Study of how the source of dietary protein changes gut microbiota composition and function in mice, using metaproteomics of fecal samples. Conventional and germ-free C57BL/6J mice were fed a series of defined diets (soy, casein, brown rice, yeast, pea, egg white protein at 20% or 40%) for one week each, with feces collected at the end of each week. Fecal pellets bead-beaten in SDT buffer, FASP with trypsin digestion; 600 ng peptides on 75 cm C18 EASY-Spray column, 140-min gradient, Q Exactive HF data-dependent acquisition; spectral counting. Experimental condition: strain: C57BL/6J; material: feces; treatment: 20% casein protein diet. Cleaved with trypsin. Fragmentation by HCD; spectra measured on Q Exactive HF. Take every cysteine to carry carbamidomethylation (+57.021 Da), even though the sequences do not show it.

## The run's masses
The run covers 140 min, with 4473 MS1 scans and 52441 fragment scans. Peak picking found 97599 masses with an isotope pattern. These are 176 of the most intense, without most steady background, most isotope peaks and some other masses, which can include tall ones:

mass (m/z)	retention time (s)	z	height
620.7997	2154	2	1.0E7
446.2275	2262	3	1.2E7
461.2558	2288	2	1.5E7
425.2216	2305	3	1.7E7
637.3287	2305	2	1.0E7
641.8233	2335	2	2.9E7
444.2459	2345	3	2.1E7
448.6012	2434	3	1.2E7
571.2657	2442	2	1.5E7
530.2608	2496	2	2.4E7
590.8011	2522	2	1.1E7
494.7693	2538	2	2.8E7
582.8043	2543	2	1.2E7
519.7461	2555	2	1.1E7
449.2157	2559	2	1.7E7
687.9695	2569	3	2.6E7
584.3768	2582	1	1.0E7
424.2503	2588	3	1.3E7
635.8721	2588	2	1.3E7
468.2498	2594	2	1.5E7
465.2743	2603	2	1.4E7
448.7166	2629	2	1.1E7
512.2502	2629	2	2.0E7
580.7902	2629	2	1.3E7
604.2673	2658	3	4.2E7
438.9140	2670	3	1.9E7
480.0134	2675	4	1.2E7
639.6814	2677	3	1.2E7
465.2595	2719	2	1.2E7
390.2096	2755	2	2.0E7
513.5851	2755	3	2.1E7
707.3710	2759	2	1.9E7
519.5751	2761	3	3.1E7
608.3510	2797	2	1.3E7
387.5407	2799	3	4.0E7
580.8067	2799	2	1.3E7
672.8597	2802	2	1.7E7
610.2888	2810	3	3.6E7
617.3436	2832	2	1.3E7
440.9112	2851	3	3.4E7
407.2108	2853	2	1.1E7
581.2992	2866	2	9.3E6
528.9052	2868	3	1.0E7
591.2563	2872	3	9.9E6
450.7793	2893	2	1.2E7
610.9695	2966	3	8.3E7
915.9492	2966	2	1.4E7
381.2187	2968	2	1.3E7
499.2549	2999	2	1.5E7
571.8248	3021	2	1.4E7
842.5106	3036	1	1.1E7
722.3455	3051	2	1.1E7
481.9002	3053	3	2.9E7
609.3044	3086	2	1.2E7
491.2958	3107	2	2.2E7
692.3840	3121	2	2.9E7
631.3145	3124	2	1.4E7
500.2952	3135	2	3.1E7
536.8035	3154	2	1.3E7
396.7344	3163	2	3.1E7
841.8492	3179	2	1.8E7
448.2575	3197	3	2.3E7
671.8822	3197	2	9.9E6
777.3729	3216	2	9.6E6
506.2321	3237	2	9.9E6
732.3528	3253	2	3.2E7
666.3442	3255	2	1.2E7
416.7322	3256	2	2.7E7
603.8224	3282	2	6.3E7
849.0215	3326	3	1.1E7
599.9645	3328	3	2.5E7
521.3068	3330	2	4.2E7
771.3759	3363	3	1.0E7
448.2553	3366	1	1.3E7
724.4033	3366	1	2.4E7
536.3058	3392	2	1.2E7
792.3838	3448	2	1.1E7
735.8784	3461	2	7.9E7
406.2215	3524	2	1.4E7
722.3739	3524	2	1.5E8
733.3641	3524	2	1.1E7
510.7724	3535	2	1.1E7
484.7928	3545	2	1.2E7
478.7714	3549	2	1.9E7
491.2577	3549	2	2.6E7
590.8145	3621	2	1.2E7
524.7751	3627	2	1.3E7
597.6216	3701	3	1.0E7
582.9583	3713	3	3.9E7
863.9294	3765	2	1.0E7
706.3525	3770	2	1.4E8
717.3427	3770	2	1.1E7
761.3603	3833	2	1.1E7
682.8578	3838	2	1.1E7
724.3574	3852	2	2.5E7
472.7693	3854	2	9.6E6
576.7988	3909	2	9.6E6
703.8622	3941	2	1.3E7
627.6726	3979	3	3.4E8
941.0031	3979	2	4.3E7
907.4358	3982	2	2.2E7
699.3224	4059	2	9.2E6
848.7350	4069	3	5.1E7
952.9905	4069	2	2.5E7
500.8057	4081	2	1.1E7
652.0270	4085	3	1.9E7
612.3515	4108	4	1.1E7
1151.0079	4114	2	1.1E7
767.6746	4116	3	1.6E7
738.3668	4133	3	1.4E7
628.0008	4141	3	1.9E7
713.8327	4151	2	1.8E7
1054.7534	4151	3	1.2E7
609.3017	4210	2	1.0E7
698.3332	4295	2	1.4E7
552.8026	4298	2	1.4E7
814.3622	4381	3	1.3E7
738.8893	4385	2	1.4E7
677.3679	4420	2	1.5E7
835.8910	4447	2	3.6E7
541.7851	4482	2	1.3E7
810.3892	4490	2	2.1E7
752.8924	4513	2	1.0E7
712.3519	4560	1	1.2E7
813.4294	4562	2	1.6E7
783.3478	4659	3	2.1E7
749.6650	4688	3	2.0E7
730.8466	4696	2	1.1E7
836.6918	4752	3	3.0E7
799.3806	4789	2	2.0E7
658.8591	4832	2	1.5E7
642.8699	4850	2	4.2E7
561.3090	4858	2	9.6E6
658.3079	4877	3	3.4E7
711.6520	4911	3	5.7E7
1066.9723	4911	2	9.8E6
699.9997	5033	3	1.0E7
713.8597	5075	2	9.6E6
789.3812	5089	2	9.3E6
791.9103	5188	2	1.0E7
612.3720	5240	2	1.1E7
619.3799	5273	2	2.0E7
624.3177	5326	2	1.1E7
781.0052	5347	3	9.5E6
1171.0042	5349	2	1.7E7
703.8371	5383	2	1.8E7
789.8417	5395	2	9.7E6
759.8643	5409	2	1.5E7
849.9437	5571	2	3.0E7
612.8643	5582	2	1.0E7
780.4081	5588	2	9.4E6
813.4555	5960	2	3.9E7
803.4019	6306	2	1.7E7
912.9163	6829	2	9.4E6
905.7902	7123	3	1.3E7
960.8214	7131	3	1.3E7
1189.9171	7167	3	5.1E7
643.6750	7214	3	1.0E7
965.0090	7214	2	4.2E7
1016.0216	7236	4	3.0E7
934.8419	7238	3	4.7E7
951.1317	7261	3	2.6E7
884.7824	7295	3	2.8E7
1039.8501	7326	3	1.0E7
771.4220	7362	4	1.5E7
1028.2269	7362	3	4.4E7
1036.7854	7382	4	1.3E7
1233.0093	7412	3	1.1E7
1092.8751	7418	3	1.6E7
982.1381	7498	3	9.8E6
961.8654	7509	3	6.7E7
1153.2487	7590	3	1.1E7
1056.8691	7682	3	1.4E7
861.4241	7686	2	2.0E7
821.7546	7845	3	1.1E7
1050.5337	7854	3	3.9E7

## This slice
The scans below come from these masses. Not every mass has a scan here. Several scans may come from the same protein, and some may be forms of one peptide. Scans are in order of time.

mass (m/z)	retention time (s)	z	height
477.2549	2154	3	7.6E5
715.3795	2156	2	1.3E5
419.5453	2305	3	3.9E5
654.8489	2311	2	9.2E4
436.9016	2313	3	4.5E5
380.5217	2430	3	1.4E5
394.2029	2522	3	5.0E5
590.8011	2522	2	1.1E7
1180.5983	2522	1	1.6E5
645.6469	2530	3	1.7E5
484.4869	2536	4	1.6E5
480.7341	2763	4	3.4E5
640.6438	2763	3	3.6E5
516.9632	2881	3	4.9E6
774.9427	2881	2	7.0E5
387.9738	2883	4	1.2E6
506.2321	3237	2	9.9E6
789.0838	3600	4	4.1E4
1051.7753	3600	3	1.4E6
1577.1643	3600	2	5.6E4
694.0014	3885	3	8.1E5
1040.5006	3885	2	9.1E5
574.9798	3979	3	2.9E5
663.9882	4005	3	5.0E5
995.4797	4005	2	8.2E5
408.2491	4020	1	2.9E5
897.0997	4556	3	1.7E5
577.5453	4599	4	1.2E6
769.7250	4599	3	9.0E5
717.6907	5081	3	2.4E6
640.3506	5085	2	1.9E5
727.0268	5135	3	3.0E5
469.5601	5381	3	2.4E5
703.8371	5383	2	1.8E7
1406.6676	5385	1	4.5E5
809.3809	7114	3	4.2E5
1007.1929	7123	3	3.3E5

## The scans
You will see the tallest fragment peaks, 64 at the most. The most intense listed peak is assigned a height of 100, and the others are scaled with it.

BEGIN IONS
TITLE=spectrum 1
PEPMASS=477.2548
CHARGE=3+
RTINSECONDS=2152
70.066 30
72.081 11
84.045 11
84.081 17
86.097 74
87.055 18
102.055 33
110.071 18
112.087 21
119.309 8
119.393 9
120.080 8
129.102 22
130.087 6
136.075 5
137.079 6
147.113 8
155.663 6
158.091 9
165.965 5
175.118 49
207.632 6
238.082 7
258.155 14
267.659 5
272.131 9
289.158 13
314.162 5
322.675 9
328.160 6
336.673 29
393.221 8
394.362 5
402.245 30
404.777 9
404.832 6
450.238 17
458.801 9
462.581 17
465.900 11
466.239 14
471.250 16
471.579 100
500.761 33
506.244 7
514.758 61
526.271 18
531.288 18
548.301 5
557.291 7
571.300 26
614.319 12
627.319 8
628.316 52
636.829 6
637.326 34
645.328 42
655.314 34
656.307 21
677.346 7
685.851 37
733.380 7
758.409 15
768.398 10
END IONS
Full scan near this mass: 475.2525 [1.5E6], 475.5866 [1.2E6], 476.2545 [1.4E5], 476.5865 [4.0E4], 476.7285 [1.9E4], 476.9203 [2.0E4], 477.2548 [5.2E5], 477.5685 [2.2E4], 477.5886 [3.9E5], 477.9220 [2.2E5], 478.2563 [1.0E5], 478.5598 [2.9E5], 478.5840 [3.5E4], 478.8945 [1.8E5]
Leading candidate: RTREEINELNR (prob. 0.99)
Source protein: Keratin, type II cuticular Hb6 (Krt86, P97861, Mus musculus) (or a close relative), a common contaminant
Explained peaks:
mz,ion
471.579,p-17^3
86.097,immonium L/I
514.758,b8^2
628.316,b10^2
175.118,y1
645.328,y5
655.314,b5-17
637.326,y10^2
102.055,immonium E
402.245,y3
336.673,b5^2
571.300,b9^2
112.087,immonium R-17
526.271,b4-17
531.288,y4
87.055,immonium N
450.238,b7^2
471.250,p-18^3
758.409,y6
258.155,b2
289.158,y2
84.045,immonium E-18
768.398,b6-17
158.091,y1-17
272.131,y2-17
627.319,y5-18
393.221,b6^2
506.244,b8-17^2
328.160,b5-17^2
207.632,b3^2
314.162,y5-18^2

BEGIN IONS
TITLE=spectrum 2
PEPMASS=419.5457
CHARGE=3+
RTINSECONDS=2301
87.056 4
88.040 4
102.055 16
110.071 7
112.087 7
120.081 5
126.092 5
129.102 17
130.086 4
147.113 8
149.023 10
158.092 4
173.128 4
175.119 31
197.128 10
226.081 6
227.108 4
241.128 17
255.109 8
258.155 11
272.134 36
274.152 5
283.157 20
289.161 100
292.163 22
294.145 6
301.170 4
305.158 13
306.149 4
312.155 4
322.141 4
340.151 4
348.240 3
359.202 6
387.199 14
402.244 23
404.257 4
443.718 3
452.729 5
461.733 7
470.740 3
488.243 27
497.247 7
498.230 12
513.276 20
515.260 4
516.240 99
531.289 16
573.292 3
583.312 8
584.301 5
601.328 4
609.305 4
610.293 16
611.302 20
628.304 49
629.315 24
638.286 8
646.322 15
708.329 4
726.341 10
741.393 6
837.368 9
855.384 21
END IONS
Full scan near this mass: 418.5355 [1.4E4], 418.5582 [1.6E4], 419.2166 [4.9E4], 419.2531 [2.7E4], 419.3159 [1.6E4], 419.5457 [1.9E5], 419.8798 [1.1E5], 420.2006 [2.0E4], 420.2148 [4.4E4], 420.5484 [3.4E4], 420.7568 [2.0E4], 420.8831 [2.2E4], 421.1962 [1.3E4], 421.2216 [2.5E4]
Against scan 1, the neutral mass is about 173.13 Da lighter. Shared peaks include that scan's y1, y2, y3 and y4.
Leading candidate: TREEIN[Ammonia-loss]ELNR (prob. 0.75)
Source protein: Keratin, type II cuticular Hb6 (Krt86, P97861, Mus musculus) (or a close relative), a common contaminant, if the peptide is right
Explained peaks:
mz,ion
289.161,y2
516.240,b4
628.304,y5
272.134,y2-17
175.119,y1
488.243,a4
402.244,y3
855.384,b7
513.276,y4-18
241.128,b2-17
102.055,immonium E
531.289,y4
610.293,y5-18
387.199,b3
498.230,b4-18
258.155,b2
726.341,b6
837.368,b7-18
112.087,immonium R-17
359.202,a3
741.393,y6
87.056,immonium N
340.151,internal-EIN[Ammonia-loss]
322.141,internal-EIN[Ammonia-loss]-18
708.329,b6-18
158.092,y1-17

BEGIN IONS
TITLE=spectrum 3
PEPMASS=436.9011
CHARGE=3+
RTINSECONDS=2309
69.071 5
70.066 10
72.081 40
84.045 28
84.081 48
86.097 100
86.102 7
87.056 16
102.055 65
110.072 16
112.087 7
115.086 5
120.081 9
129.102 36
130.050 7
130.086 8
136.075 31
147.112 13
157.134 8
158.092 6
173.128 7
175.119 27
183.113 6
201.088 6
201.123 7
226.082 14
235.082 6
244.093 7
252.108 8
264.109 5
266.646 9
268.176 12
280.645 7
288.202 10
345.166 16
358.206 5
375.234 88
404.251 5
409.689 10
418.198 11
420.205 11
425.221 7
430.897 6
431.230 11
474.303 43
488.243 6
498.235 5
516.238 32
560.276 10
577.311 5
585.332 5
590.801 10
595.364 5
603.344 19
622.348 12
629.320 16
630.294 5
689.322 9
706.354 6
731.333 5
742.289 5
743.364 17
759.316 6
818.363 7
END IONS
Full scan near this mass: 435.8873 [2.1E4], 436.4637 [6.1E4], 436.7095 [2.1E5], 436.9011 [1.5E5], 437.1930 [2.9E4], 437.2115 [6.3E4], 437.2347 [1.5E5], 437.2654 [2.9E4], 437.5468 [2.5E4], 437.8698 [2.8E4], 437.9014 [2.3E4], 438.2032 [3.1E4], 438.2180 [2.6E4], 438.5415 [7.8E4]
Leading candidate: KRYEEEVSLR (prob. 0.99)
Source protein: Keratin, type II cuticular Hb6 (Krt86, P97861, Mus musculus) (or a close relative), a common contaminant
Explained peaks:
mz,ion
86.097,immonium L/I
375.234,y3
102.055,immonium E
84.081,immonium K-17
474.303,y4
72.081,immonium V
136.075,immonium Y
84.045,immonium E-18
175.119,y1
603.344,y5
345.166,b5-17^2
268.176,b2-17
418.198,b6^2
431.230,p-17^3
560.276,b4-17
288.202,y2
590.801,y9^2
409.689,b6-17^2
689.322,b5-17
818.363,b6-17
201.123,internal-SL
112.087,immonium R-17
280.645,b4-17^2
173.128,internal-SL-28
158.092,y1-17
183.113,internal-SL-18
430.897,p-18^3
706.354,b5
358.206,y3-17
585.332,y5-18
577.311,b4

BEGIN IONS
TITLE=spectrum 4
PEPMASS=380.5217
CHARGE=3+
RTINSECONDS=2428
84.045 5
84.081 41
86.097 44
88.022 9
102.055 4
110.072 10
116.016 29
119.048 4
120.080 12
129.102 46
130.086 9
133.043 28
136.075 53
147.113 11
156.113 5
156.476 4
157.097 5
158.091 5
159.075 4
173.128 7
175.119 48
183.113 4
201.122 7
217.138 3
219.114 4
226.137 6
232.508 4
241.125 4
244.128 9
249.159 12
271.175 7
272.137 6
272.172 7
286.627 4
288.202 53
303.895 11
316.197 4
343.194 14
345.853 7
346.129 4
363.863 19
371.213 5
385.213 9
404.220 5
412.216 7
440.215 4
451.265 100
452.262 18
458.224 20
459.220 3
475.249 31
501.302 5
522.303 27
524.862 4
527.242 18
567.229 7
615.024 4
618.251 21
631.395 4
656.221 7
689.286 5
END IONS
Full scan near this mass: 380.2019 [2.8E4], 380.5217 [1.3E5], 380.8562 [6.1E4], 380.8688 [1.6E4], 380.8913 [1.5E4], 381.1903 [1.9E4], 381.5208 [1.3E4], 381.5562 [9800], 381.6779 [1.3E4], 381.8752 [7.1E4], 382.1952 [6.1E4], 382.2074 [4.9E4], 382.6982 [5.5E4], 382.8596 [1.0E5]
Leading candidate: KDVDCAYIR (prob. 0.50); or KDVDCAYLR (prob. 0.50)
Source protein: Keratin, type II cuticular Hb6 (Krt86, P97861, Mus musculus) (or a close relative), a common contaminant
Explained peaks for the leading candidate:
mz,ion
451.265,y3
288.202,y2
136.075,immonium Y
175.119,y1
86.097,immonium L/I
84.081,immonium K-17
133.043,immonium C(cam)
522.303,y4
618.251,b5
458.224,b4
343.194,b3
244.128,b2
271.175,y2-17
226.137,y3^2
689.286,b6
158.091,y1-17
440.215,b4-18

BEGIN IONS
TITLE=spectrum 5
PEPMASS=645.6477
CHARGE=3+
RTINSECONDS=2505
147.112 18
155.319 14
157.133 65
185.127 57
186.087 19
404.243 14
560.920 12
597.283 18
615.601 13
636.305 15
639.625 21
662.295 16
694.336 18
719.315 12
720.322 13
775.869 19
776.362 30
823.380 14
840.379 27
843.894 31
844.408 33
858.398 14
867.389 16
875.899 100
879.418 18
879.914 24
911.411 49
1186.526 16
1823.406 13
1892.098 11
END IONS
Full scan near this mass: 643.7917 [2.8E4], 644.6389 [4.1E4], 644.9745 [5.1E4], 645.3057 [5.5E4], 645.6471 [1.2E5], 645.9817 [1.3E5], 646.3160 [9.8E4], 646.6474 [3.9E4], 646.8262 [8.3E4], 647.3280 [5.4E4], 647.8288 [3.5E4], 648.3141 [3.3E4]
Leading candidate: LAAELNHAQESM[Oxidation]EGYKK (prob. 0.99)
Source protein: Keratin, type II cuticular Hb6 (Krt86, P97861, Mus musculus) (or a close relative), a common contaminant
Explained peaks:
mz,ion
875.899,y15^2
157.133,a2
185.127,b2
911.411,y16^2
843.894,y15-64^2
840.379,y14^2
879.914,y16-64^2 isotope
639.625,p-18^3
775.869,y13^2
879.418,y16-64^2
147.112,y1
662.295,y11^2
867.389,y15-17^2
1186.526,y10
858.398,y7
719.315,y12^2

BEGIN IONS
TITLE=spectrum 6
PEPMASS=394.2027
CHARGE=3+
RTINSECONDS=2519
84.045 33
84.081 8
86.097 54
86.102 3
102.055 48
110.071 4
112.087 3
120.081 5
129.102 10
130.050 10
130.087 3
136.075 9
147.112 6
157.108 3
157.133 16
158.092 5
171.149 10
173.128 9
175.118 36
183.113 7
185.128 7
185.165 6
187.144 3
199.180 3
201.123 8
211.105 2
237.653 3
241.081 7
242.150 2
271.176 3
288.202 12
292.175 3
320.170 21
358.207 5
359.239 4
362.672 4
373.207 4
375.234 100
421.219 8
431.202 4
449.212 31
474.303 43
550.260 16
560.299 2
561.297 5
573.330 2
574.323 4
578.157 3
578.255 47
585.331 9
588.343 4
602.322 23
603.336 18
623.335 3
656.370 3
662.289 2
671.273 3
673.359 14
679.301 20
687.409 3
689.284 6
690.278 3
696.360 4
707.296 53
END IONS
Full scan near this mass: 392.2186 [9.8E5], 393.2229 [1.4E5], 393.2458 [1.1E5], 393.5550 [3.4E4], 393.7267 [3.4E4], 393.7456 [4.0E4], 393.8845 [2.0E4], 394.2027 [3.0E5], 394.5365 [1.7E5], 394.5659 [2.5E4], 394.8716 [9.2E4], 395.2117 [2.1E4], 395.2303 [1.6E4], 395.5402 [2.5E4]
Against scan 3, the neutral mass is about 128.10 Da lighter. Recurring here: scan 3's y1, y2, y3 and y4. Moved by the same mass: that scan's b4 to 449.212 (b3 here), b5 to 578.255 (b4 here).
Leading candidate: RYEEEVSLR (prob. 0.99)
Source protein: Keratin, type II cuticular Hb6 (Krt86, P97861, Mus musculus) (or a close relative), a common contaminant
Explained peaks:
mz,ion
375.234,y3
86.097,immonium L/I
707.296,b5
102.055,immonium E
578.255,b4
474.303,y4
175.118,y1
84.045,immonium E-18
449.212,b3
320.170,b2
679.301,a5
550.260,a4
288.202,y2
173.128,internal-SL-28
136.075,immonium Y
585.331,y5-18
201.123,internal-SL
421.219,a3
183.113,internal-SL-18
689.284,b5-18
158.092,y1-17
358.207,y3-17
431.202,b3-18
271.176,y2-17
112.087,immonium R-17
292.175,a2
157.108,y1-18
237.653,y4^2

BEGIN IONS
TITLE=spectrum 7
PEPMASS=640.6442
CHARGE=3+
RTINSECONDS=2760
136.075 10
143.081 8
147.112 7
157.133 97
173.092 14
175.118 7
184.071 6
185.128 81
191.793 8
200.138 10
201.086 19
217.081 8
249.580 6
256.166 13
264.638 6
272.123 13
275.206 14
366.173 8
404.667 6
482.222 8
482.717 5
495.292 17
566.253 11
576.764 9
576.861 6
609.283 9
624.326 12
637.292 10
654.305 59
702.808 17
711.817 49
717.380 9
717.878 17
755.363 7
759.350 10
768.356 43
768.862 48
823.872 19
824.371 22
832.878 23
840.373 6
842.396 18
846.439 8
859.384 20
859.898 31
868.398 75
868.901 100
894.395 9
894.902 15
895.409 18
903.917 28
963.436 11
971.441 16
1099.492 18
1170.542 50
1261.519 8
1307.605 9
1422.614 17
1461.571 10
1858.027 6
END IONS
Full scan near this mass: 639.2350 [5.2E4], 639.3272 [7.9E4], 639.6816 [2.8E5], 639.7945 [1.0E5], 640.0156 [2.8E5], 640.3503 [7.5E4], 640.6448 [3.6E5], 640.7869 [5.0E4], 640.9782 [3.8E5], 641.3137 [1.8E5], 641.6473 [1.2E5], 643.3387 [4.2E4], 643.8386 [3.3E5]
Relative to scan 5, this peptide measures about 15.01 Da lighter. Recurring here: that scan's b2 and y1. Shifted by that mass, divided by the ion's charge: that scan's y12^2 to 711.817, y13^2 to 768.356, y14^2 to 832.878, y15^2 to 868.398, y16^2 to 903.917.
Leading candidate: LAAELN[Deamidated]HAQESMEGYKK (prob. 0.99)
Source protein: Keratin, type II cuticular Hb6 (Krt86, P97861, Mus musculus) (or a close relative), a common contaminant
Explained peaks:
mz,ion
868.901,y15^2 isotope
157.133,a2
185.128,b2
868.398,y15^2
654.305,y11^2
1170.542,y10
711.817,y12^2
768.862,y13^2 isotope
768.356,y13^2
859.898,y15-17^2
903.917,y16^2
832.878,y14^2
824.371,y14-17^2
859.384,y15-18^2
201.086,internal-AE
823.872,y14-18^2
1099.492,y9
842.396,y7
895.409,y16-17^2
1422.614,y12
495.292,y4
702.808,y12-18^2
971.441,y8
894.902,y16-18^2
275.206,y2
173.092,internal-AE-28
272.123,internal-AAE
256.166,b3
624.326,y5
136.075,immonium Y
759.350,y13-18^2
576.764,y10-18^2
1307.605,y11
217.081,internal-ES
143.081,internal-AA
366.173,internal-LN[Deamidated]H
755.363,y6
147.112,y1

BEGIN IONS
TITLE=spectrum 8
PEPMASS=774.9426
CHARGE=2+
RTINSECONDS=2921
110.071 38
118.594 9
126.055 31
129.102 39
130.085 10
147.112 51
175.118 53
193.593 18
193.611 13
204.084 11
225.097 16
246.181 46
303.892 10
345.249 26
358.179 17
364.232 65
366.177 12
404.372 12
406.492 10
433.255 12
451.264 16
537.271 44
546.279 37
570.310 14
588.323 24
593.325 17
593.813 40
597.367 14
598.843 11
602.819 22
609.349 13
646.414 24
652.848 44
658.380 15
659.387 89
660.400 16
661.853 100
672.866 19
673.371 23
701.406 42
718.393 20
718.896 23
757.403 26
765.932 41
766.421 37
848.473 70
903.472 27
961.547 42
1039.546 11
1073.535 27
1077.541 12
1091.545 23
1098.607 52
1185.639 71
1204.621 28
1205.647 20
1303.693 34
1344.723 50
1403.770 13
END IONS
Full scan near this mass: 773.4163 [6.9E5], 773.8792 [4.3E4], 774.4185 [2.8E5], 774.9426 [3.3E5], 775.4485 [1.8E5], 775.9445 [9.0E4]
Leading candidate: ILHSHISDTSIVVK (prob. 0.99)
Source protein: Keratin, type II cuticular Hb6 (Krt86, P97861, Mus musculus) (or a close relative), a common contaminant
Explained peaks:
mz,ion
661.853,y12^2
1185.639,y11
848.473,y8
364.232,b3
1098.607,y10
147.112,y1
246.181,y2
537.271,b10-18^2
652.848,y12-18^2
701.406,b6
961.547,y9
765.932,p-18^2
593.813,b11-18^2
129.102,y1-18
110.071,immonium H
766.421,p-17^2
546.279,b10^2
1303.693,b12
1204.621,b11
1073.535,b10-18
903.472,b8
345.249,y3
588.323,b5
646.414,y6
1091.545,b10
718.896,y13^2 isotope
602.819,b11^2
718.393,y13^2
593.325,y11^2
451.264,b4
225.097,internal-HS
570.310,b5-18
433.255,b4-18
130.085,y1-17

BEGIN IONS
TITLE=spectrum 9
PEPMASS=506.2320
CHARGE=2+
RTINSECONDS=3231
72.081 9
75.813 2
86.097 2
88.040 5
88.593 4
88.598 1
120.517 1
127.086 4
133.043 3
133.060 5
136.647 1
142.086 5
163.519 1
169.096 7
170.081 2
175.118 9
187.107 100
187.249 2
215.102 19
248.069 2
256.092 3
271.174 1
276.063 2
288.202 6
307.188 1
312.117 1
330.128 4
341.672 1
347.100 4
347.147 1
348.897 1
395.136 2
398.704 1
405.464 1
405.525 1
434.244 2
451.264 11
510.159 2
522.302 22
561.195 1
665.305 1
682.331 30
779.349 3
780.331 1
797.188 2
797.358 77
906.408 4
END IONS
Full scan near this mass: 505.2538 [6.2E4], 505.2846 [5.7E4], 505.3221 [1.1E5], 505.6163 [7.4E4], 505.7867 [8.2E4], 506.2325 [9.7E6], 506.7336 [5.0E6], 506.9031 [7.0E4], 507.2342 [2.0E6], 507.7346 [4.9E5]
Leading candidate: DVDCAYIR (prob. 0.50); or DVDCAYLR (prob. 0.50)
Source protein: Keratin, type II cuticular Hb6 (Krt86, P97861, Mus musculus) (or a close relative), a common contaminant
Explained peaks for the leading candidate:
mz,ion
187.107,a2
797.358,y6
682.331,y5
522.302,y4
215.102,b2
451.264,y3
175.118,y1
72.081,immonium V
288.202,y2
88.040,a1
330.128,b3
347.100,internal-DCA
779.349,y6-18
133.043,immonium C(cam)
86.097,immonium L/I
248.069,internal-DC-28
395.136,internal-CAY
276.063,internal-DC
780.331,y6-17
665.305,y5-17
271.174,y2-17
561.195,b5
341.672,y5^2
312.117,b3-18

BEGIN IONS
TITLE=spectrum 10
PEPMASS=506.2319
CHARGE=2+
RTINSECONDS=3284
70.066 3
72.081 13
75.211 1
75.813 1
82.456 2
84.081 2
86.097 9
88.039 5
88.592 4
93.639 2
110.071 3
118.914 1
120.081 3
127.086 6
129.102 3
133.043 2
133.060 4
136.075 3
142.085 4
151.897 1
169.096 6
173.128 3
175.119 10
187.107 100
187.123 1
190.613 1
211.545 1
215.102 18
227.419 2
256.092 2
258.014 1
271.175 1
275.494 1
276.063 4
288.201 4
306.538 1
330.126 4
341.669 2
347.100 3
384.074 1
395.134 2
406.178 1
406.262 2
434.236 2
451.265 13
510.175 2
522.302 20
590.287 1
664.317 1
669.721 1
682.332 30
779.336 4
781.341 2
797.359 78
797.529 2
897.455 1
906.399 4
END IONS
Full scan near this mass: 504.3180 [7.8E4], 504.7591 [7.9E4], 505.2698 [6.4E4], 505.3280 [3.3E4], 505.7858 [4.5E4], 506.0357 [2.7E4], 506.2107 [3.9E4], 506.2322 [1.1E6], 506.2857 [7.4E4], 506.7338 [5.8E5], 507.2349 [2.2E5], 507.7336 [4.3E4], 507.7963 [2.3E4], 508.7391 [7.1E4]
Leading candidate: DVDCAYIR (prob. 0.50); or DVDCAYLR (prob. 0.50)
Source protein: Keratin, type II cuticular Hb6 (Krt86, P97861, Mus musculus) (or a close relative), a common contaminant
Explained peaks for the leading candidate:
mz,ion
187.107,a2
797.359,y6
682.332,y5
522.302,y4
215.102,b2
72.081,immonium V
451.265,y3
175.119,y1
86.097,immonium L/I
88.039,a1
330.126,b3
288.201,y2
276.063,internal-DC
136.075,immonium Y
347.100,internal-DCA
434.236,y3-17
341.669,y5^2
133.043,immonium C(cam)
271.175,y2-17

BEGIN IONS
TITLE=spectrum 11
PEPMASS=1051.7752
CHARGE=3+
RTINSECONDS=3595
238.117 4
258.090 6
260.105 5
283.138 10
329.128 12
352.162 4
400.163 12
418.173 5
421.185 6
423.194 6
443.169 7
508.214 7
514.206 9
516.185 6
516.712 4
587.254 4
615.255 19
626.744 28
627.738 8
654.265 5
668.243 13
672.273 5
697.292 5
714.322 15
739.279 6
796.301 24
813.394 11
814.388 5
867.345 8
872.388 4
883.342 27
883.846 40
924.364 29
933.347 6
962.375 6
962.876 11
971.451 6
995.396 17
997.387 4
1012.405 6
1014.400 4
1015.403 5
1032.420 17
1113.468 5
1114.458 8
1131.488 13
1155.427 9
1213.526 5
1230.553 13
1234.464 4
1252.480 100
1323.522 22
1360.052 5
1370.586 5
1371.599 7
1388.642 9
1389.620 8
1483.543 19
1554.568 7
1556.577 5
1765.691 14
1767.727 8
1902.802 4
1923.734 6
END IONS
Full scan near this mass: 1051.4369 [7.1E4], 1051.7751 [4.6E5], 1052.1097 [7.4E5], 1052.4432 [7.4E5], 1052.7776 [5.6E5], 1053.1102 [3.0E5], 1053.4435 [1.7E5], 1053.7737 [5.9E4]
Leading candidate: VCSAPCSGNVVVGTPNACAPCAGAGACSGGCK (prob. 0.99)
Source protein: Keratin, type II cuticular Hb6 (Krt86, P97861, Mus musculus) (or a close relative), a common contaminant
Explained peaks:
mz,ion
1252.480,y13
883.846,y18^2 isotope
924.364,y10
626.744,y13^2
883.342,y18^2
796.301,y8
1323.522,y14
1483.543,y15
615.255,internal-PCSGNV
995.396,y11
1032.420,b10
1765.691,y18
668.243,y6
1131.488,b11
1230.553,b12
400.163,b4-18
329.128,b3-18
962.876,y20^2 isotope
283.138,internal-PNA
514.206,internal-PNACA
1388.642,b14
1155.427,y12
867.345,y9
1114.458,b11-17
1371.599,b14-17
508.214,y5
1554.568,y16
443.169,internal-PNAC
516.185,internal-PCSGN
933.347,b9
739.279,y7
962.375,y20^2
421.185,y4
258.090,internal-PC
1923.734,y20
1213.526,b12-17
418.173,b4
1360.052,y28-17^2
260.105,b2
1015.403,b10-17
1113.468,b11-18
1234.464,y13-18
1014.400,b10-18

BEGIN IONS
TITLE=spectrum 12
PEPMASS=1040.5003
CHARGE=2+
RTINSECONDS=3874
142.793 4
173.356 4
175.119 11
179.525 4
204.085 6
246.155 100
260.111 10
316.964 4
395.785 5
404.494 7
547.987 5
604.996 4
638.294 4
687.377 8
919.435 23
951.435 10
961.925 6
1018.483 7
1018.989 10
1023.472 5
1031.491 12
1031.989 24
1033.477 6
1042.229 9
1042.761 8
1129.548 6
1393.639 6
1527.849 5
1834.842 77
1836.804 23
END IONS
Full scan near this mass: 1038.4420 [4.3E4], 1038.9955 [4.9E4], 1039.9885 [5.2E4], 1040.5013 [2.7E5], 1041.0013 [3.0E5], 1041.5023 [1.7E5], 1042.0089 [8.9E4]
Leading candidate: LEAAVTQSEQQGEAALADAR plus a sodium ion in place of a proton (+21.982 Da), site not determined (prob. 0.40)
Source protein: Keratin, type II cuticular Hb6 (Krt86, P97861, Mus musculus) (or a close relative), a common contaminant, if the peptide is right
Explained peaks:
mz,ion
246.155,y2
1834.842,b18
1031.989,p-17^2
1031.491,p-18^2
175.119,y1
951.435,b9
687.377,y7
1393.639,b13
1129.548,y11

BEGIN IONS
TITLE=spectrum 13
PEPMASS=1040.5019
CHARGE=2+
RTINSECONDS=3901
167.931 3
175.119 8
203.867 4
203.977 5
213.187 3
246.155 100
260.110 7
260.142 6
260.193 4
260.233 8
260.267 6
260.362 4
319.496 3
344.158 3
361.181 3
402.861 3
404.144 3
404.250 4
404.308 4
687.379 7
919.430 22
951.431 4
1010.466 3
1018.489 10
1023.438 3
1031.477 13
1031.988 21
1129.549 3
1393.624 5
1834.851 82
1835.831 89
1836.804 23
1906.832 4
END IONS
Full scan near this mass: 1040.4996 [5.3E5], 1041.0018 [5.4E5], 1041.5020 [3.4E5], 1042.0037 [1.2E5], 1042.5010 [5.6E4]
Leading candidate: LEAAVTQSEQQGEAALADAR, carrying a sodium ion in place of a proton (+21.982 Da) at an undetermined site (prob. 0.35)
Source protein: Keratin, type II cuticular Hb6 (Krt86, P97861, Mus musculus) (or a close relative), a common contaminant, if the peptide is right
Explained peaks:
mz,ion
246.155,y2
1834.851,b18
1031.988,p-17^2
1031.477,p-18^2
175.119,y1
687.379,y7
1393.624,b13
951.431,b9
344.158,y3-17
361.181,y3
1129.549,y11

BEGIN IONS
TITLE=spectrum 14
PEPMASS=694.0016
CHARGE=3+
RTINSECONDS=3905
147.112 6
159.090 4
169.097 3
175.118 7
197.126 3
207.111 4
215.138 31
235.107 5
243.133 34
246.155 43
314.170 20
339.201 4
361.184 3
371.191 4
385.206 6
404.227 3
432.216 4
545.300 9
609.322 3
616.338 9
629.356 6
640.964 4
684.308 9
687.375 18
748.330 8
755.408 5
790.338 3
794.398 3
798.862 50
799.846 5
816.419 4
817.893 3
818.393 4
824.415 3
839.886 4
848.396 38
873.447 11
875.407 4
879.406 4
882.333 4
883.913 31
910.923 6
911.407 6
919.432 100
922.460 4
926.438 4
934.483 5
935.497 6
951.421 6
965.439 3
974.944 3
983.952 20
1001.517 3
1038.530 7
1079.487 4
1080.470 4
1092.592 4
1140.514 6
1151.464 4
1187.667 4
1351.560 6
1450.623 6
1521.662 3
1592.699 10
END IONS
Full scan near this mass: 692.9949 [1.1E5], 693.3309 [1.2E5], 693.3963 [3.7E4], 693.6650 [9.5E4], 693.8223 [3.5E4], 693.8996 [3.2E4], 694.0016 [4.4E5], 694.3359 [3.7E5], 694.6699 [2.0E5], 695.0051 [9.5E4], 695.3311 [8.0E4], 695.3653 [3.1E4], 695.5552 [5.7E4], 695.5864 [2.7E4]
Leading candidate: LEAAVTQSEQQGEAALADAR plus a sodium ion in place of a proton (+21.982 Da), site not determined (prob. 0.90)
Source protein: Keratin, type II cuticular Hb6 (Krt86, P97861, Mus musculus) (or a close relative), a common contaminant
Explained peaks:
mz,ion
919.432,y18^2
798.862,y15^2
246.155,y2
848.396,y16^2
243.133,b2
215.138,a2
883.913,y17^2
983.952,y19^2
314.170,b3
687.375,y7
616.338,y6
684.308,y13^2
545.300,y5
748.330,y14^2
175.118,y1
385.206,b4
910.923,y18-17^2
432.216,y4
875.407,y17-17^2
1079.487,b10
371.191,internal-EAAV
839.886,y16-17^2
816.419,y8
974.944,y19-18^2
361.184,y3

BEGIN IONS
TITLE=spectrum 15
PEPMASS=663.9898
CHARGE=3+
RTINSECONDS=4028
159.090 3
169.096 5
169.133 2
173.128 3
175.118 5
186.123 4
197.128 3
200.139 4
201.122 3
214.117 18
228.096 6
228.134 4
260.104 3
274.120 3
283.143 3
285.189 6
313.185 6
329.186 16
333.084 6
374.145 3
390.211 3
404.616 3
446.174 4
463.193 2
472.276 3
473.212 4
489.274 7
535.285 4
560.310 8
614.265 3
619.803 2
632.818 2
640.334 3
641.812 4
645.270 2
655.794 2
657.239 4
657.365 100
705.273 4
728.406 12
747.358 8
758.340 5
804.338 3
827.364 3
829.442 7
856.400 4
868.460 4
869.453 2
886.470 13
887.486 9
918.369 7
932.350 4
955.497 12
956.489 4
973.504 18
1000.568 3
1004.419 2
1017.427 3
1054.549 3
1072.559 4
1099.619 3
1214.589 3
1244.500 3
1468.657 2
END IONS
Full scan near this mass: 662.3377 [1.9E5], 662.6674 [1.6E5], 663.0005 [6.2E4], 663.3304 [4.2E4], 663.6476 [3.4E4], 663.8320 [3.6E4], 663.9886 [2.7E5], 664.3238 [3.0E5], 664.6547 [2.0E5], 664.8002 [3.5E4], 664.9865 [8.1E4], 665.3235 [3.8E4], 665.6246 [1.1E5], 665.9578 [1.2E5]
Leading candidate: GGVVCGDLCVSGTAPAVNTR (prob. 0.99)
Source protein: Keratin, type II cuticular Hb6 (Krt86, P97861, Mus musculus) (or a close relative), a common contaminant
Explained peaks:
mz,ion
657.365,y6
973.504,y10
214.117,b3
329.186,y6^2
886.470,y9
955.497,y10-18
728.406,y7
560.310,y5
829.442,y8
918.369,b9
489.274,y4
333.084,internal-CGD
285.189,a4
313.185,b4
175.118,y1
758.340,b8
169.096,internal-AP
956.489,y10-17
473.212,b5
868.460,y9-18
186.123,a3
1072.559,y11
1017.427,b10
260.104,internal-VC
1054.549,y11-18
1214.589,y12-18
390.211,y3
640.334,y6-17
274.120,internal-LC
645.270,b7
869.453,y9-17

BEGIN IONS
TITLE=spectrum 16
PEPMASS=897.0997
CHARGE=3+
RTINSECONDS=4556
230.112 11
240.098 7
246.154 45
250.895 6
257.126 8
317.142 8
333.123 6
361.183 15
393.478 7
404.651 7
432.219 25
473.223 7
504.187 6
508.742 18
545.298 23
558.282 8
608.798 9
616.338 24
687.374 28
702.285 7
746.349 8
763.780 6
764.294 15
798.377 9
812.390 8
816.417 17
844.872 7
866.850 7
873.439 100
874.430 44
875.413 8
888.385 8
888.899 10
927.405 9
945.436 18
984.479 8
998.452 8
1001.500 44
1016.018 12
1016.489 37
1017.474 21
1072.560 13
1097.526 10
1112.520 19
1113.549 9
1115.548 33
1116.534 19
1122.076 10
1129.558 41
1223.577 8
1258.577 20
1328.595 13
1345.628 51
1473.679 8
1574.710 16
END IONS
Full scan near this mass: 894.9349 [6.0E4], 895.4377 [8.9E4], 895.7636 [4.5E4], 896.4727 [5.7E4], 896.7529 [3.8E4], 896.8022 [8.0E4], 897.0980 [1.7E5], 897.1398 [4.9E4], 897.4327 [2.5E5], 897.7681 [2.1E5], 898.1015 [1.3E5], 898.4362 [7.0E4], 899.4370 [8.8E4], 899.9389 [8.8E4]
Compared with scan 14, the neutral mass is about 609.29 Da heavier. The peaks in common include that scan's y2, y3, y4, y5, y6, y7 and y8.
Leading candidate: CQNTKLEAAVTQSEQQGEAALADAR (prob. 0.99)
Source protein: Keratin, type II cuticular Hb6 (Krt86, P97861, Mus musculus) (or a close relative), a common contaminant
Explained peaks:
mz,ion
873.439,y9
1345.628,y13
246.154,y2
1001.500,y10
1129.558,y11
1016.489,b9
1115.548,b10
687.374,y7
432.219,y4
616.338,y6
545.298,y5
1112.520,y11-17
508.742,b9^2
945.436,b8
816.417,y8
1574.710,y15
361.183,y3
1328.595,y13-17
230.112,internal-TQ
1097.526,b10-18
608.798,b11^2
984.479,y10-17
558.282,b10^2
1473.679,y14
317.142,internal-TQS
473.223,b8^2
504.187,b4

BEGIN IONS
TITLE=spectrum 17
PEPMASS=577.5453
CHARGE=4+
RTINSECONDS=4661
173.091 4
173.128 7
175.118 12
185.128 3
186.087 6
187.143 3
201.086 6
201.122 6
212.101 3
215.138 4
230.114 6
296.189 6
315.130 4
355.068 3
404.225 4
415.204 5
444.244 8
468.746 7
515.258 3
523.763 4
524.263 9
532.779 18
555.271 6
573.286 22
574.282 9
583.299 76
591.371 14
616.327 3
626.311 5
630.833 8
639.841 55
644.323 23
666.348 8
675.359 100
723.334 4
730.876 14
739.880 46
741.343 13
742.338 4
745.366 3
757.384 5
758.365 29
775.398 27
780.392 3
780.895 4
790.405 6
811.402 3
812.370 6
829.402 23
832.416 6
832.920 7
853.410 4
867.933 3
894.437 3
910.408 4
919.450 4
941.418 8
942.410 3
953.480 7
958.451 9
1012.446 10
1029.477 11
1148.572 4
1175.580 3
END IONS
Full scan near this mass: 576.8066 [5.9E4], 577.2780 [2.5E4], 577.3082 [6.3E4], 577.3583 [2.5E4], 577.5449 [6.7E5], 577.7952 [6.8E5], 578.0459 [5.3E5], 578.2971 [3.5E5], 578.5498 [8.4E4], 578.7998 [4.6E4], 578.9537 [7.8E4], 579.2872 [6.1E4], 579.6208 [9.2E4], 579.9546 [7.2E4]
Leading candidate: KSDLEANAEALTQETDFLRR (prob. 0.99)
Source protein: Keratin, type II cuticular Hb6 (Krt86, P97861, Mus musculus) (or a close relative), a common contaminant
Explained peaks:
mz,ion
675.359,y11^2
583.299,y9^2
639.841,y10^2
739.880,y12^2
758.365,b7
775.398,y13^2
644.323,b6
829.402,b8
573.286,b5
532.779,y8^2
730.876,y12-18^2
591.371,y4
741.343,b7-17
175.118,y1
1029.477,b10
1012.446,b10-17
958.451,b9
524.263,y8-17^2
444.244,b4
630.833,y10-18^2
666.348,y11-18^2
941.418,b9-17
832.920,y14^2 isotope
468.746,y7^2
812.370,b8-17
296.189,y4^2
186.087,internal-AN
230.114,internal-TQ
555.271,b5-18
832.416,y14^2
201.086,internal-EA
415.204,b8^2
626.311,b6-18
173.091,internal-EA-28
215.138,internal-LT
404.225,y6^2
315.130,internal-EAN
1148.572,y9-17
523.763,y18^4
187.143,internal-LT-28
616.327,a6
212.101,internal-TQ-18
185.128,internal-AL
867.933,y15^2

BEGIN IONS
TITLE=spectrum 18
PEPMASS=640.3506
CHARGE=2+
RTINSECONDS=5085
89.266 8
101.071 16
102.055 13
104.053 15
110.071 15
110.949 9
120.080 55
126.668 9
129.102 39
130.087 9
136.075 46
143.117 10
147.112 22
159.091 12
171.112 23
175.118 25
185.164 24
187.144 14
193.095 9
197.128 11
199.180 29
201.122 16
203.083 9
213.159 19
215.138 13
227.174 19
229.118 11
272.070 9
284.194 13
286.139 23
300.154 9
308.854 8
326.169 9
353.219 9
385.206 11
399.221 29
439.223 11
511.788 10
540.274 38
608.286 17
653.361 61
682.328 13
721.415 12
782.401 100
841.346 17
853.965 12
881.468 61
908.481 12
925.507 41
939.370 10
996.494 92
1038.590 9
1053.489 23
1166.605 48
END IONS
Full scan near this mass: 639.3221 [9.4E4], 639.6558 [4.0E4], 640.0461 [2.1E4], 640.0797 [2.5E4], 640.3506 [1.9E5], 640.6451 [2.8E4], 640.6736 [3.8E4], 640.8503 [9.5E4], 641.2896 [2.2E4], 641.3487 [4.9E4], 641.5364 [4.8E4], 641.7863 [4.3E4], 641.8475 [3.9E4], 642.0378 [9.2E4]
Leading candidate: LGLDVEITTYR (prob. 0.99)
Source protein: Keratin, type II cuticular Hb6 (Krt86, P97861, Mus musculus) (or a close relative), a common contaminant
Explained peaks:
mz,ion
782.401,y6
996.494,y8
653.361,y5
881.468,y7
1166.605,y10
136.075,immonium Y
540.274,y4
399.221,b4
175.118,y1
171.112,b2
286.139,internal-GLD
201.122,internal-LD-28
187.144,internal-IT-28
284.194,b3
215.138,internal-IT
102.055,immonium E
229.118,internal-LD
197.128,internal-IT-18
439.223,y3
385.206,internal-GLDV
143.117,a2

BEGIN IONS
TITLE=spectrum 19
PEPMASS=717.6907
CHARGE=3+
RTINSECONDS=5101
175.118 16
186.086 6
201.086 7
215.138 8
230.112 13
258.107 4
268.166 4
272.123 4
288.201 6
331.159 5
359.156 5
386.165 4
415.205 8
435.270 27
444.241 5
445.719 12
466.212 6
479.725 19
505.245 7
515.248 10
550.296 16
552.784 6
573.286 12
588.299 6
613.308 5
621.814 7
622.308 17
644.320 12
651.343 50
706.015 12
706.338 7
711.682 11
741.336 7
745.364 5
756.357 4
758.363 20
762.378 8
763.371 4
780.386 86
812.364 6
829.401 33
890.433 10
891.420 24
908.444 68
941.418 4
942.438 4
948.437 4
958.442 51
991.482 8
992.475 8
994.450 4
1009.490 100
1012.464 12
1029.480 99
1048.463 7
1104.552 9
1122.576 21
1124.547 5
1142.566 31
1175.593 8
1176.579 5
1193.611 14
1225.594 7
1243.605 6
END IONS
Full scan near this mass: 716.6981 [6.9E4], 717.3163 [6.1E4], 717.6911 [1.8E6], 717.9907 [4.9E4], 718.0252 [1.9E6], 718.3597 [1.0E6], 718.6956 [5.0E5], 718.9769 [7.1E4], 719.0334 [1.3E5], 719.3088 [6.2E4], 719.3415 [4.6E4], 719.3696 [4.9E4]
Relative to scan 17, this peptide measures about 156.10 Da lighter. Shared peaks include that scan's b5, b6, b7, b8, b8^2, b9, b10 and y1. Shifted by that mass, divided by the ion's charge: scan 17's y4 to 435.270 (y3 here), y9^2 to 505.245 (y8^2 here).
Leading candidate: KSDLEANAEALTQETDFLR (prob. 0.99)
Source protein: Keratin, type II cuticular Hb6 (Krt86, P97861, Mus musculus) (or a close relative), a common contaminant
Explained peaks:
mz,ion
1009.490,y8
1029.480,b10
780.386,y6
908.444,y7
958.442,b9
651.343,y5
829.401,b8
1142.566,b11
435.270,y3
891.420,y7-17
1122.576,y9
758.363,b7
479.725,b9^2
622.308,b12^2
175.118,y1
550.296,y4
1193.611,y10
230.112,internal-TQ
1012.464,b10-17
644.320,b6
445.719,y7-18^2
573.286,b5
711.682,p-18^3
515.248,b10^2
890.433,y7-18
1104.552,y9-18
1175.593,y10-18
415.205,b8^2
992.475,y8-17
215.138,internal-LT
762.378,y6-18
991.482,y8-18
1225.594,b12-18
741.336,b7-17
505.245,y8^2
201.086,internal-EA
1243.605,b12
288.201,y2
552.784,y9-18^2
588.299,y10-18^2
186.086,internal-AN
444.241,b4
1124.547,b11-18
1176.579,y10-17
331.159,b3
745.364,y13-18^2
359.156,internal-TQE
613.308,b12-18^2
272.123,internal-AEA
386.165,internal-EANA
941.418,b9-17
258.107,internal-QE

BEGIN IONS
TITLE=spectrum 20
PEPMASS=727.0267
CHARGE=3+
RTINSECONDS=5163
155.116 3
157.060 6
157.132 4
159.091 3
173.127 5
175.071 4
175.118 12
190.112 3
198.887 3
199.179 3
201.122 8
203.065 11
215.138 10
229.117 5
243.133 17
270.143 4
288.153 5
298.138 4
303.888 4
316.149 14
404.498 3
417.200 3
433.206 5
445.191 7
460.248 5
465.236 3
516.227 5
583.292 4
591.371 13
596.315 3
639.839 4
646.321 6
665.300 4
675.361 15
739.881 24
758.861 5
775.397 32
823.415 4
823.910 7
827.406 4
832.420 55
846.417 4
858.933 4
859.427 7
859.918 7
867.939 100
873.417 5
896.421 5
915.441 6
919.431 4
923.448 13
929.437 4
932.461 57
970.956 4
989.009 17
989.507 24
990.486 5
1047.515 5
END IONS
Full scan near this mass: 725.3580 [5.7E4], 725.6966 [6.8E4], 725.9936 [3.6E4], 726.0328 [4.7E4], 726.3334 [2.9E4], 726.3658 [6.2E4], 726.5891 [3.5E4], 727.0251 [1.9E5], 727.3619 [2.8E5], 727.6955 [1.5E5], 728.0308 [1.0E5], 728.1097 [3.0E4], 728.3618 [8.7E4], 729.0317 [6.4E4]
Against scan 17, the neutral mass is about 128.09 Da lighter. Recurring here: that scan's y1, y4, y10^2, y11^2, y12^2, y13^2, y14^2 and y15^2. Shifted by that mass: that scan's b4 to 316.149 (b3 here), b5 to 445.191 (b4 here), b6 to 516.227 (b5 here).
Leading candidate: SDLEANAEALTQETDFLRR (prob. 0.99)
Source protein: Keratin, type II cuticular Hb6 (Krt86, P97861, Mus musculus) (or a close relative), a common contaminant
Explained peaks:
mz,ion
867.939,y15^2
932.461,y16^2
832.420,y14^2
775.397,y13^2
739.881,y12^2
989.507,y17^2 isotope
989.009,y17^2
243.133,internal-LE
675.361,y11^2
316.149,b3
923.448,y16-18^2
591.371,y4
175.118,y1
203.065,b2
215.138,internal-LT
201.122,internal-DL-28
823.910,y14-17^2
445.191,b4
859.427,y15-17^2
229.117,internal-DL
1047.515,y8-17
516.227,b5
288.153,a3
823.415,y14-18^2
298.138,b3-18
639.839,y10^2
175.071,a2
858.933,y15-18^2

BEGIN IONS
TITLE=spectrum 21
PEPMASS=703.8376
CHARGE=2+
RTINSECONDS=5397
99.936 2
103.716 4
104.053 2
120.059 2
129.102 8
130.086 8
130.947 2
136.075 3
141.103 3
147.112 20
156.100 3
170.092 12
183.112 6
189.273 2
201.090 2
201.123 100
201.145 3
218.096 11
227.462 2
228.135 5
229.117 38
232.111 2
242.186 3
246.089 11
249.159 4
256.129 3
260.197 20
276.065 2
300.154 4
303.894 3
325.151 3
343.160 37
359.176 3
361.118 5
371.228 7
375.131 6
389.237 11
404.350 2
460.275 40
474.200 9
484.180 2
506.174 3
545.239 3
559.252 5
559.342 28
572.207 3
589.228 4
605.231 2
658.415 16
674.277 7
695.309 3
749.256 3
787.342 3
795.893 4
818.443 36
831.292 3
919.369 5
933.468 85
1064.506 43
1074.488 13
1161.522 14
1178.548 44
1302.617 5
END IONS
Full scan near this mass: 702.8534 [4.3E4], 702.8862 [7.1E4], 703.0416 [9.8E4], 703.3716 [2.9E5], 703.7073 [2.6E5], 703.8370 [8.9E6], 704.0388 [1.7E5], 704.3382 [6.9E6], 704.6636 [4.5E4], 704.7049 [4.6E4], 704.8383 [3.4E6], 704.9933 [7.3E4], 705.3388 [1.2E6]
Leading candidate: DLNMDCVVAEIK (prob. 0.99)
Source protein: Keratin, type II cuticular Hb6 (Krt86, P97861, Mus musculus) (or a close relative), a common contaminant
Explained peaks:
mz,ion
201.123,a2
933.468,y8
1178.548,y10
1064.506,y9
460.275,y4
229.117,b2
343.160,b3
818.443,y7
559.342,y5
260.197,y2
147.112,y1
658.415,y6
1161.522,y10-17
218.096,internal-NM-28
389.237,y3
246.089,internal-NM
474.200,b4
129.102,y1-18
130.086,y1-17
371.228,y3-18
375.131,internal-DCV
361.118,internal-NMD
228.135,internal-LN
300.154,internal-VAE
589.228,b5
242.186,y2-18
325.151,b3-18
831.292,b7-17
749.256,b6
506.174,internal-MDCV
359.176,internal-LNM
276.065,internal-DC
104.053,immonium M

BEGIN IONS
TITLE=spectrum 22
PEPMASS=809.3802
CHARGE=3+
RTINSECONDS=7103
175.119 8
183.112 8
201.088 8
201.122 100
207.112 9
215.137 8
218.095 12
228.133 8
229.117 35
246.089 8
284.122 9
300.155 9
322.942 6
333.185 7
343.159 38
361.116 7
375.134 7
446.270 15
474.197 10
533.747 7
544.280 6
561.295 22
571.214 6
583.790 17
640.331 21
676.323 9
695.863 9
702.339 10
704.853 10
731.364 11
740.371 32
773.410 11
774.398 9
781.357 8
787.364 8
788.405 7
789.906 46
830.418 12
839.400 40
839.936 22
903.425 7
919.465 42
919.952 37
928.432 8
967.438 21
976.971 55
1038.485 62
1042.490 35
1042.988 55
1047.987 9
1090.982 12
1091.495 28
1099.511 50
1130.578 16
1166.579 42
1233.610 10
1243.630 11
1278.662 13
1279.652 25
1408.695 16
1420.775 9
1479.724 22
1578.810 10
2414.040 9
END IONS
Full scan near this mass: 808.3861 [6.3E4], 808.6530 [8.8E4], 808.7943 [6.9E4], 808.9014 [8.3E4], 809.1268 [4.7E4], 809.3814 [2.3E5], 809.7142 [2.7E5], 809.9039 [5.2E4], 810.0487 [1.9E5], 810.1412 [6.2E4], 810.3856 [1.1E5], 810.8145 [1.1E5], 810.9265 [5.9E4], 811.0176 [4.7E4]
Against scan 21, the neutral mass is about 1019.46 Da heavier. The peaks in common include scan 21's b2, b3 and b4. Shifted by that mass: that scan's y1 to 1166.579 (y10 here), y2 to 1279.652 (y11 here), y3 to 1408.695 (y12 here), y4 to 1479.724 (y13 here), y5 to 1578.810 (y14 here).
Leading candidate: DLNMDCVVAEIKAQYDDIASR (prob. 0.99)
Source protein: Keratin, type II cuticular Hb6 (Krt86, P97861, Mus musculus) (or a close relative), a common contaminant
Explained peaks:
mz,ion
201.122,a2
1038.485,y9
976.971,y17^2
1042.988,y18^2 isotope
1099.511,y19^2
789.906,y14^2
1166.579,y10
919.465,y16^2
343.159,b3
1042.490,y18^2
229.117,b2
740.371,y13^2
1279.652,y11
1479.724,y13
561.295,y5
967.438,y8
640.331,y11^2
583.790,y10^2
1408.695,y12
446.270,y4
218.095,internal-NM-28
1090.982,y19-17^2
731.364,y13-18^2
704.853,y12^2
1578.810,y14
474.197,b4
676.323,y6
300.155,internal-VAE
228.133,internal-LN
246.089,internal-NM
175.119,y1
375.134,internal-DCV
333.185,y3
361.116,internal-NMD
571.214,b5-18

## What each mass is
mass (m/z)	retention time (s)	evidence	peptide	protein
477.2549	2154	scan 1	RTREEINELNR	Krt86 (or a close relative), a contaminant
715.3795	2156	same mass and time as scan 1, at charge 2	RTREEINELNR	Krt86 (or a close relative), a contaminant
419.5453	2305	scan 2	TREEIN[Ammonia-loss]ELNR (uncertain)	Krt86 (or a close relative), a contaminant, if the peptide is right
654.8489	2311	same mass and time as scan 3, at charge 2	KRYEEEVSLR	Krt86 (or a close relative), a contaminant
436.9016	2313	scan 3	KRYEEEVSLR	Krt86 (or a close relative), a contaminant
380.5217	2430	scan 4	KDVDCAYIR (I or L uncertain)	Krt86 (or a close relative), a contaminant
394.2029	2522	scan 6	RYEEEVSLR	Krt86 (or a close relative), a contaminant
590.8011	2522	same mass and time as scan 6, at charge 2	RYEEEVSLR	Krt86 (or a close relative), a contaminant
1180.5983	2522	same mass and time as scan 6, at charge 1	RYEEEVSLR	Krt86 (or a close relative), a contaminant
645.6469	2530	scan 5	LAAELNHAQESM[Oxidation]EGYKK	Krt86 (or a close relative), a contaminant
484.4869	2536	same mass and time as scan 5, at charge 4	LAAELNHAQESM[Oxidation]EGYKK	Krt86 (or a close relative), a contaminant
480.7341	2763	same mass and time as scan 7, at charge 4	LAAELN[Deamidated]HAQESMEGYKK	Krt86 (or a close relative), a contaminant
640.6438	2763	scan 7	LAAELN[Deamidated]HAQESMEGYKK	Krt86 (or a close relative), a contaminant
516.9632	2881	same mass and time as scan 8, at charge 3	ILHSHISDTSIVVK	Krt86 (or a close relative), a contaminant
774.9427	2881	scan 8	ILHSHISDTSIVVK	Krt86 (or a close relative), a contaminant
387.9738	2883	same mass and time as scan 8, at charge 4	ILHSHISDTSIVVK	Krt86 (or a close relative), a contaminant
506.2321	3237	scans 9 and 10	DVDCAYIR (I or L uncertain)	Krt86 (or a close relative), a contaminant
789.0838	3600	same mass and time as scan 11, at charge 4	VCSAPCSGNVVVGTPNACAPCAGAGACSGGCK	Krt86 (or a close relative), a contaminant
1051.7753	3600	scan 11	VCSAPCSGNVVVGTPNACAPCAGAGACSGGCK	Krt86 (or a close relative), a contaminant
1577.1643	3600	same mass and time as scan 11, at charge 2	VCSAPCSGNVVVGTPNACAPCAGAGACSGGCK	Krt86 (or a close relative), a contaminant
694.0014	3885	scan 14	LEAAVTQSEQQGEAALADAR with a sodium ion in place of a proton (+21.982 Da) (unlocalised)	Krt86 (or a close relative), a contaminant
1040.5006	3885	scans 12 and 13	LEAAVTQSEQQGEAALADAR plus a sodium ion in place of a proton (+21.982 Da), site not determined (only a guess)	Krt86 (or a close relative), a contaminant, if the peptide is right
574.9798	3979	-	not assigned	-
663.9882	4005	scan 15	GGVVCGDLCVSGTAPAVNTR	Krt86 (or a close relative), a contaminant
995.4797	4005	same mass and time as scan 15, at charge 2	GGVVCGDLCVSGTAPAVNTR	Krt86 (or a close relative), a contaminant
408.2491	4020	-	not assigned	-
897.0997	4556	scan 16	CQNTKLEAAVTQSEQQGEAALADAR	Krt86 (or a close relative), a contaminant
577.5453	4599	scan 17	KSDLEANAEALTQETDFLRR	Krt86 (or a close relative), a contaminant
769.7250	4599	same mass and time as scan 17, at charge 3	KSDLEANAEALTQETDFLRR	Krt86 (or a close relative), a contaminant
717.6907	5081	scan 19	KSDLEANAEALTQETDFLR	Krt86 (or a close relative), a contaminant
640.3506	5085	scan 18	LGLDVEITTYR	Krt86 (or a close relative), a contaminant
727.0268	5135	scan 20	SDLEANAEALTQETDFLRR	Krt86 (or a close relative), a contaminant
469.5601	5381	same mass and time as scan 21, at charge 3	DLNMDCVVAEIK	Krt86 (or a close relative), a contaminant
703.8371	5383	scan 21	DLNMDCVVAEIK	Krt86 (or a close relative), a contaminant
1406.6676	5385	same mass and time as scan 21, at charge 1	DLNMDCVVAEIK	Krt86 (or a close relative), a contaminant
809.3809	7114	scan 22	DLNMDCVVAEIKAQYDDIASR	Krt86 (or a close relative), a contaminant
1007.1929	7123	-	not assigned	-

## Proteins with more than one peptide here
- Scans 1, 3, 4, 5, 6, 7, 8, 9, 10, 11, 14, 15, 16, 17, 18, 19, 20, 21 and 22: 17 peptides of Keratin, type II cuticular Hb6 (Krt86, P97861, Mus musculus), a common contaminant. These scans cover residues 176-201, 213-241, 249-262, 268-288, 317-327, 341-365, 397-407 and 433-484 of its 486 residues. 15 of the peptides could also come from a close relative. Scans 2, 12 and 13 may belong here too.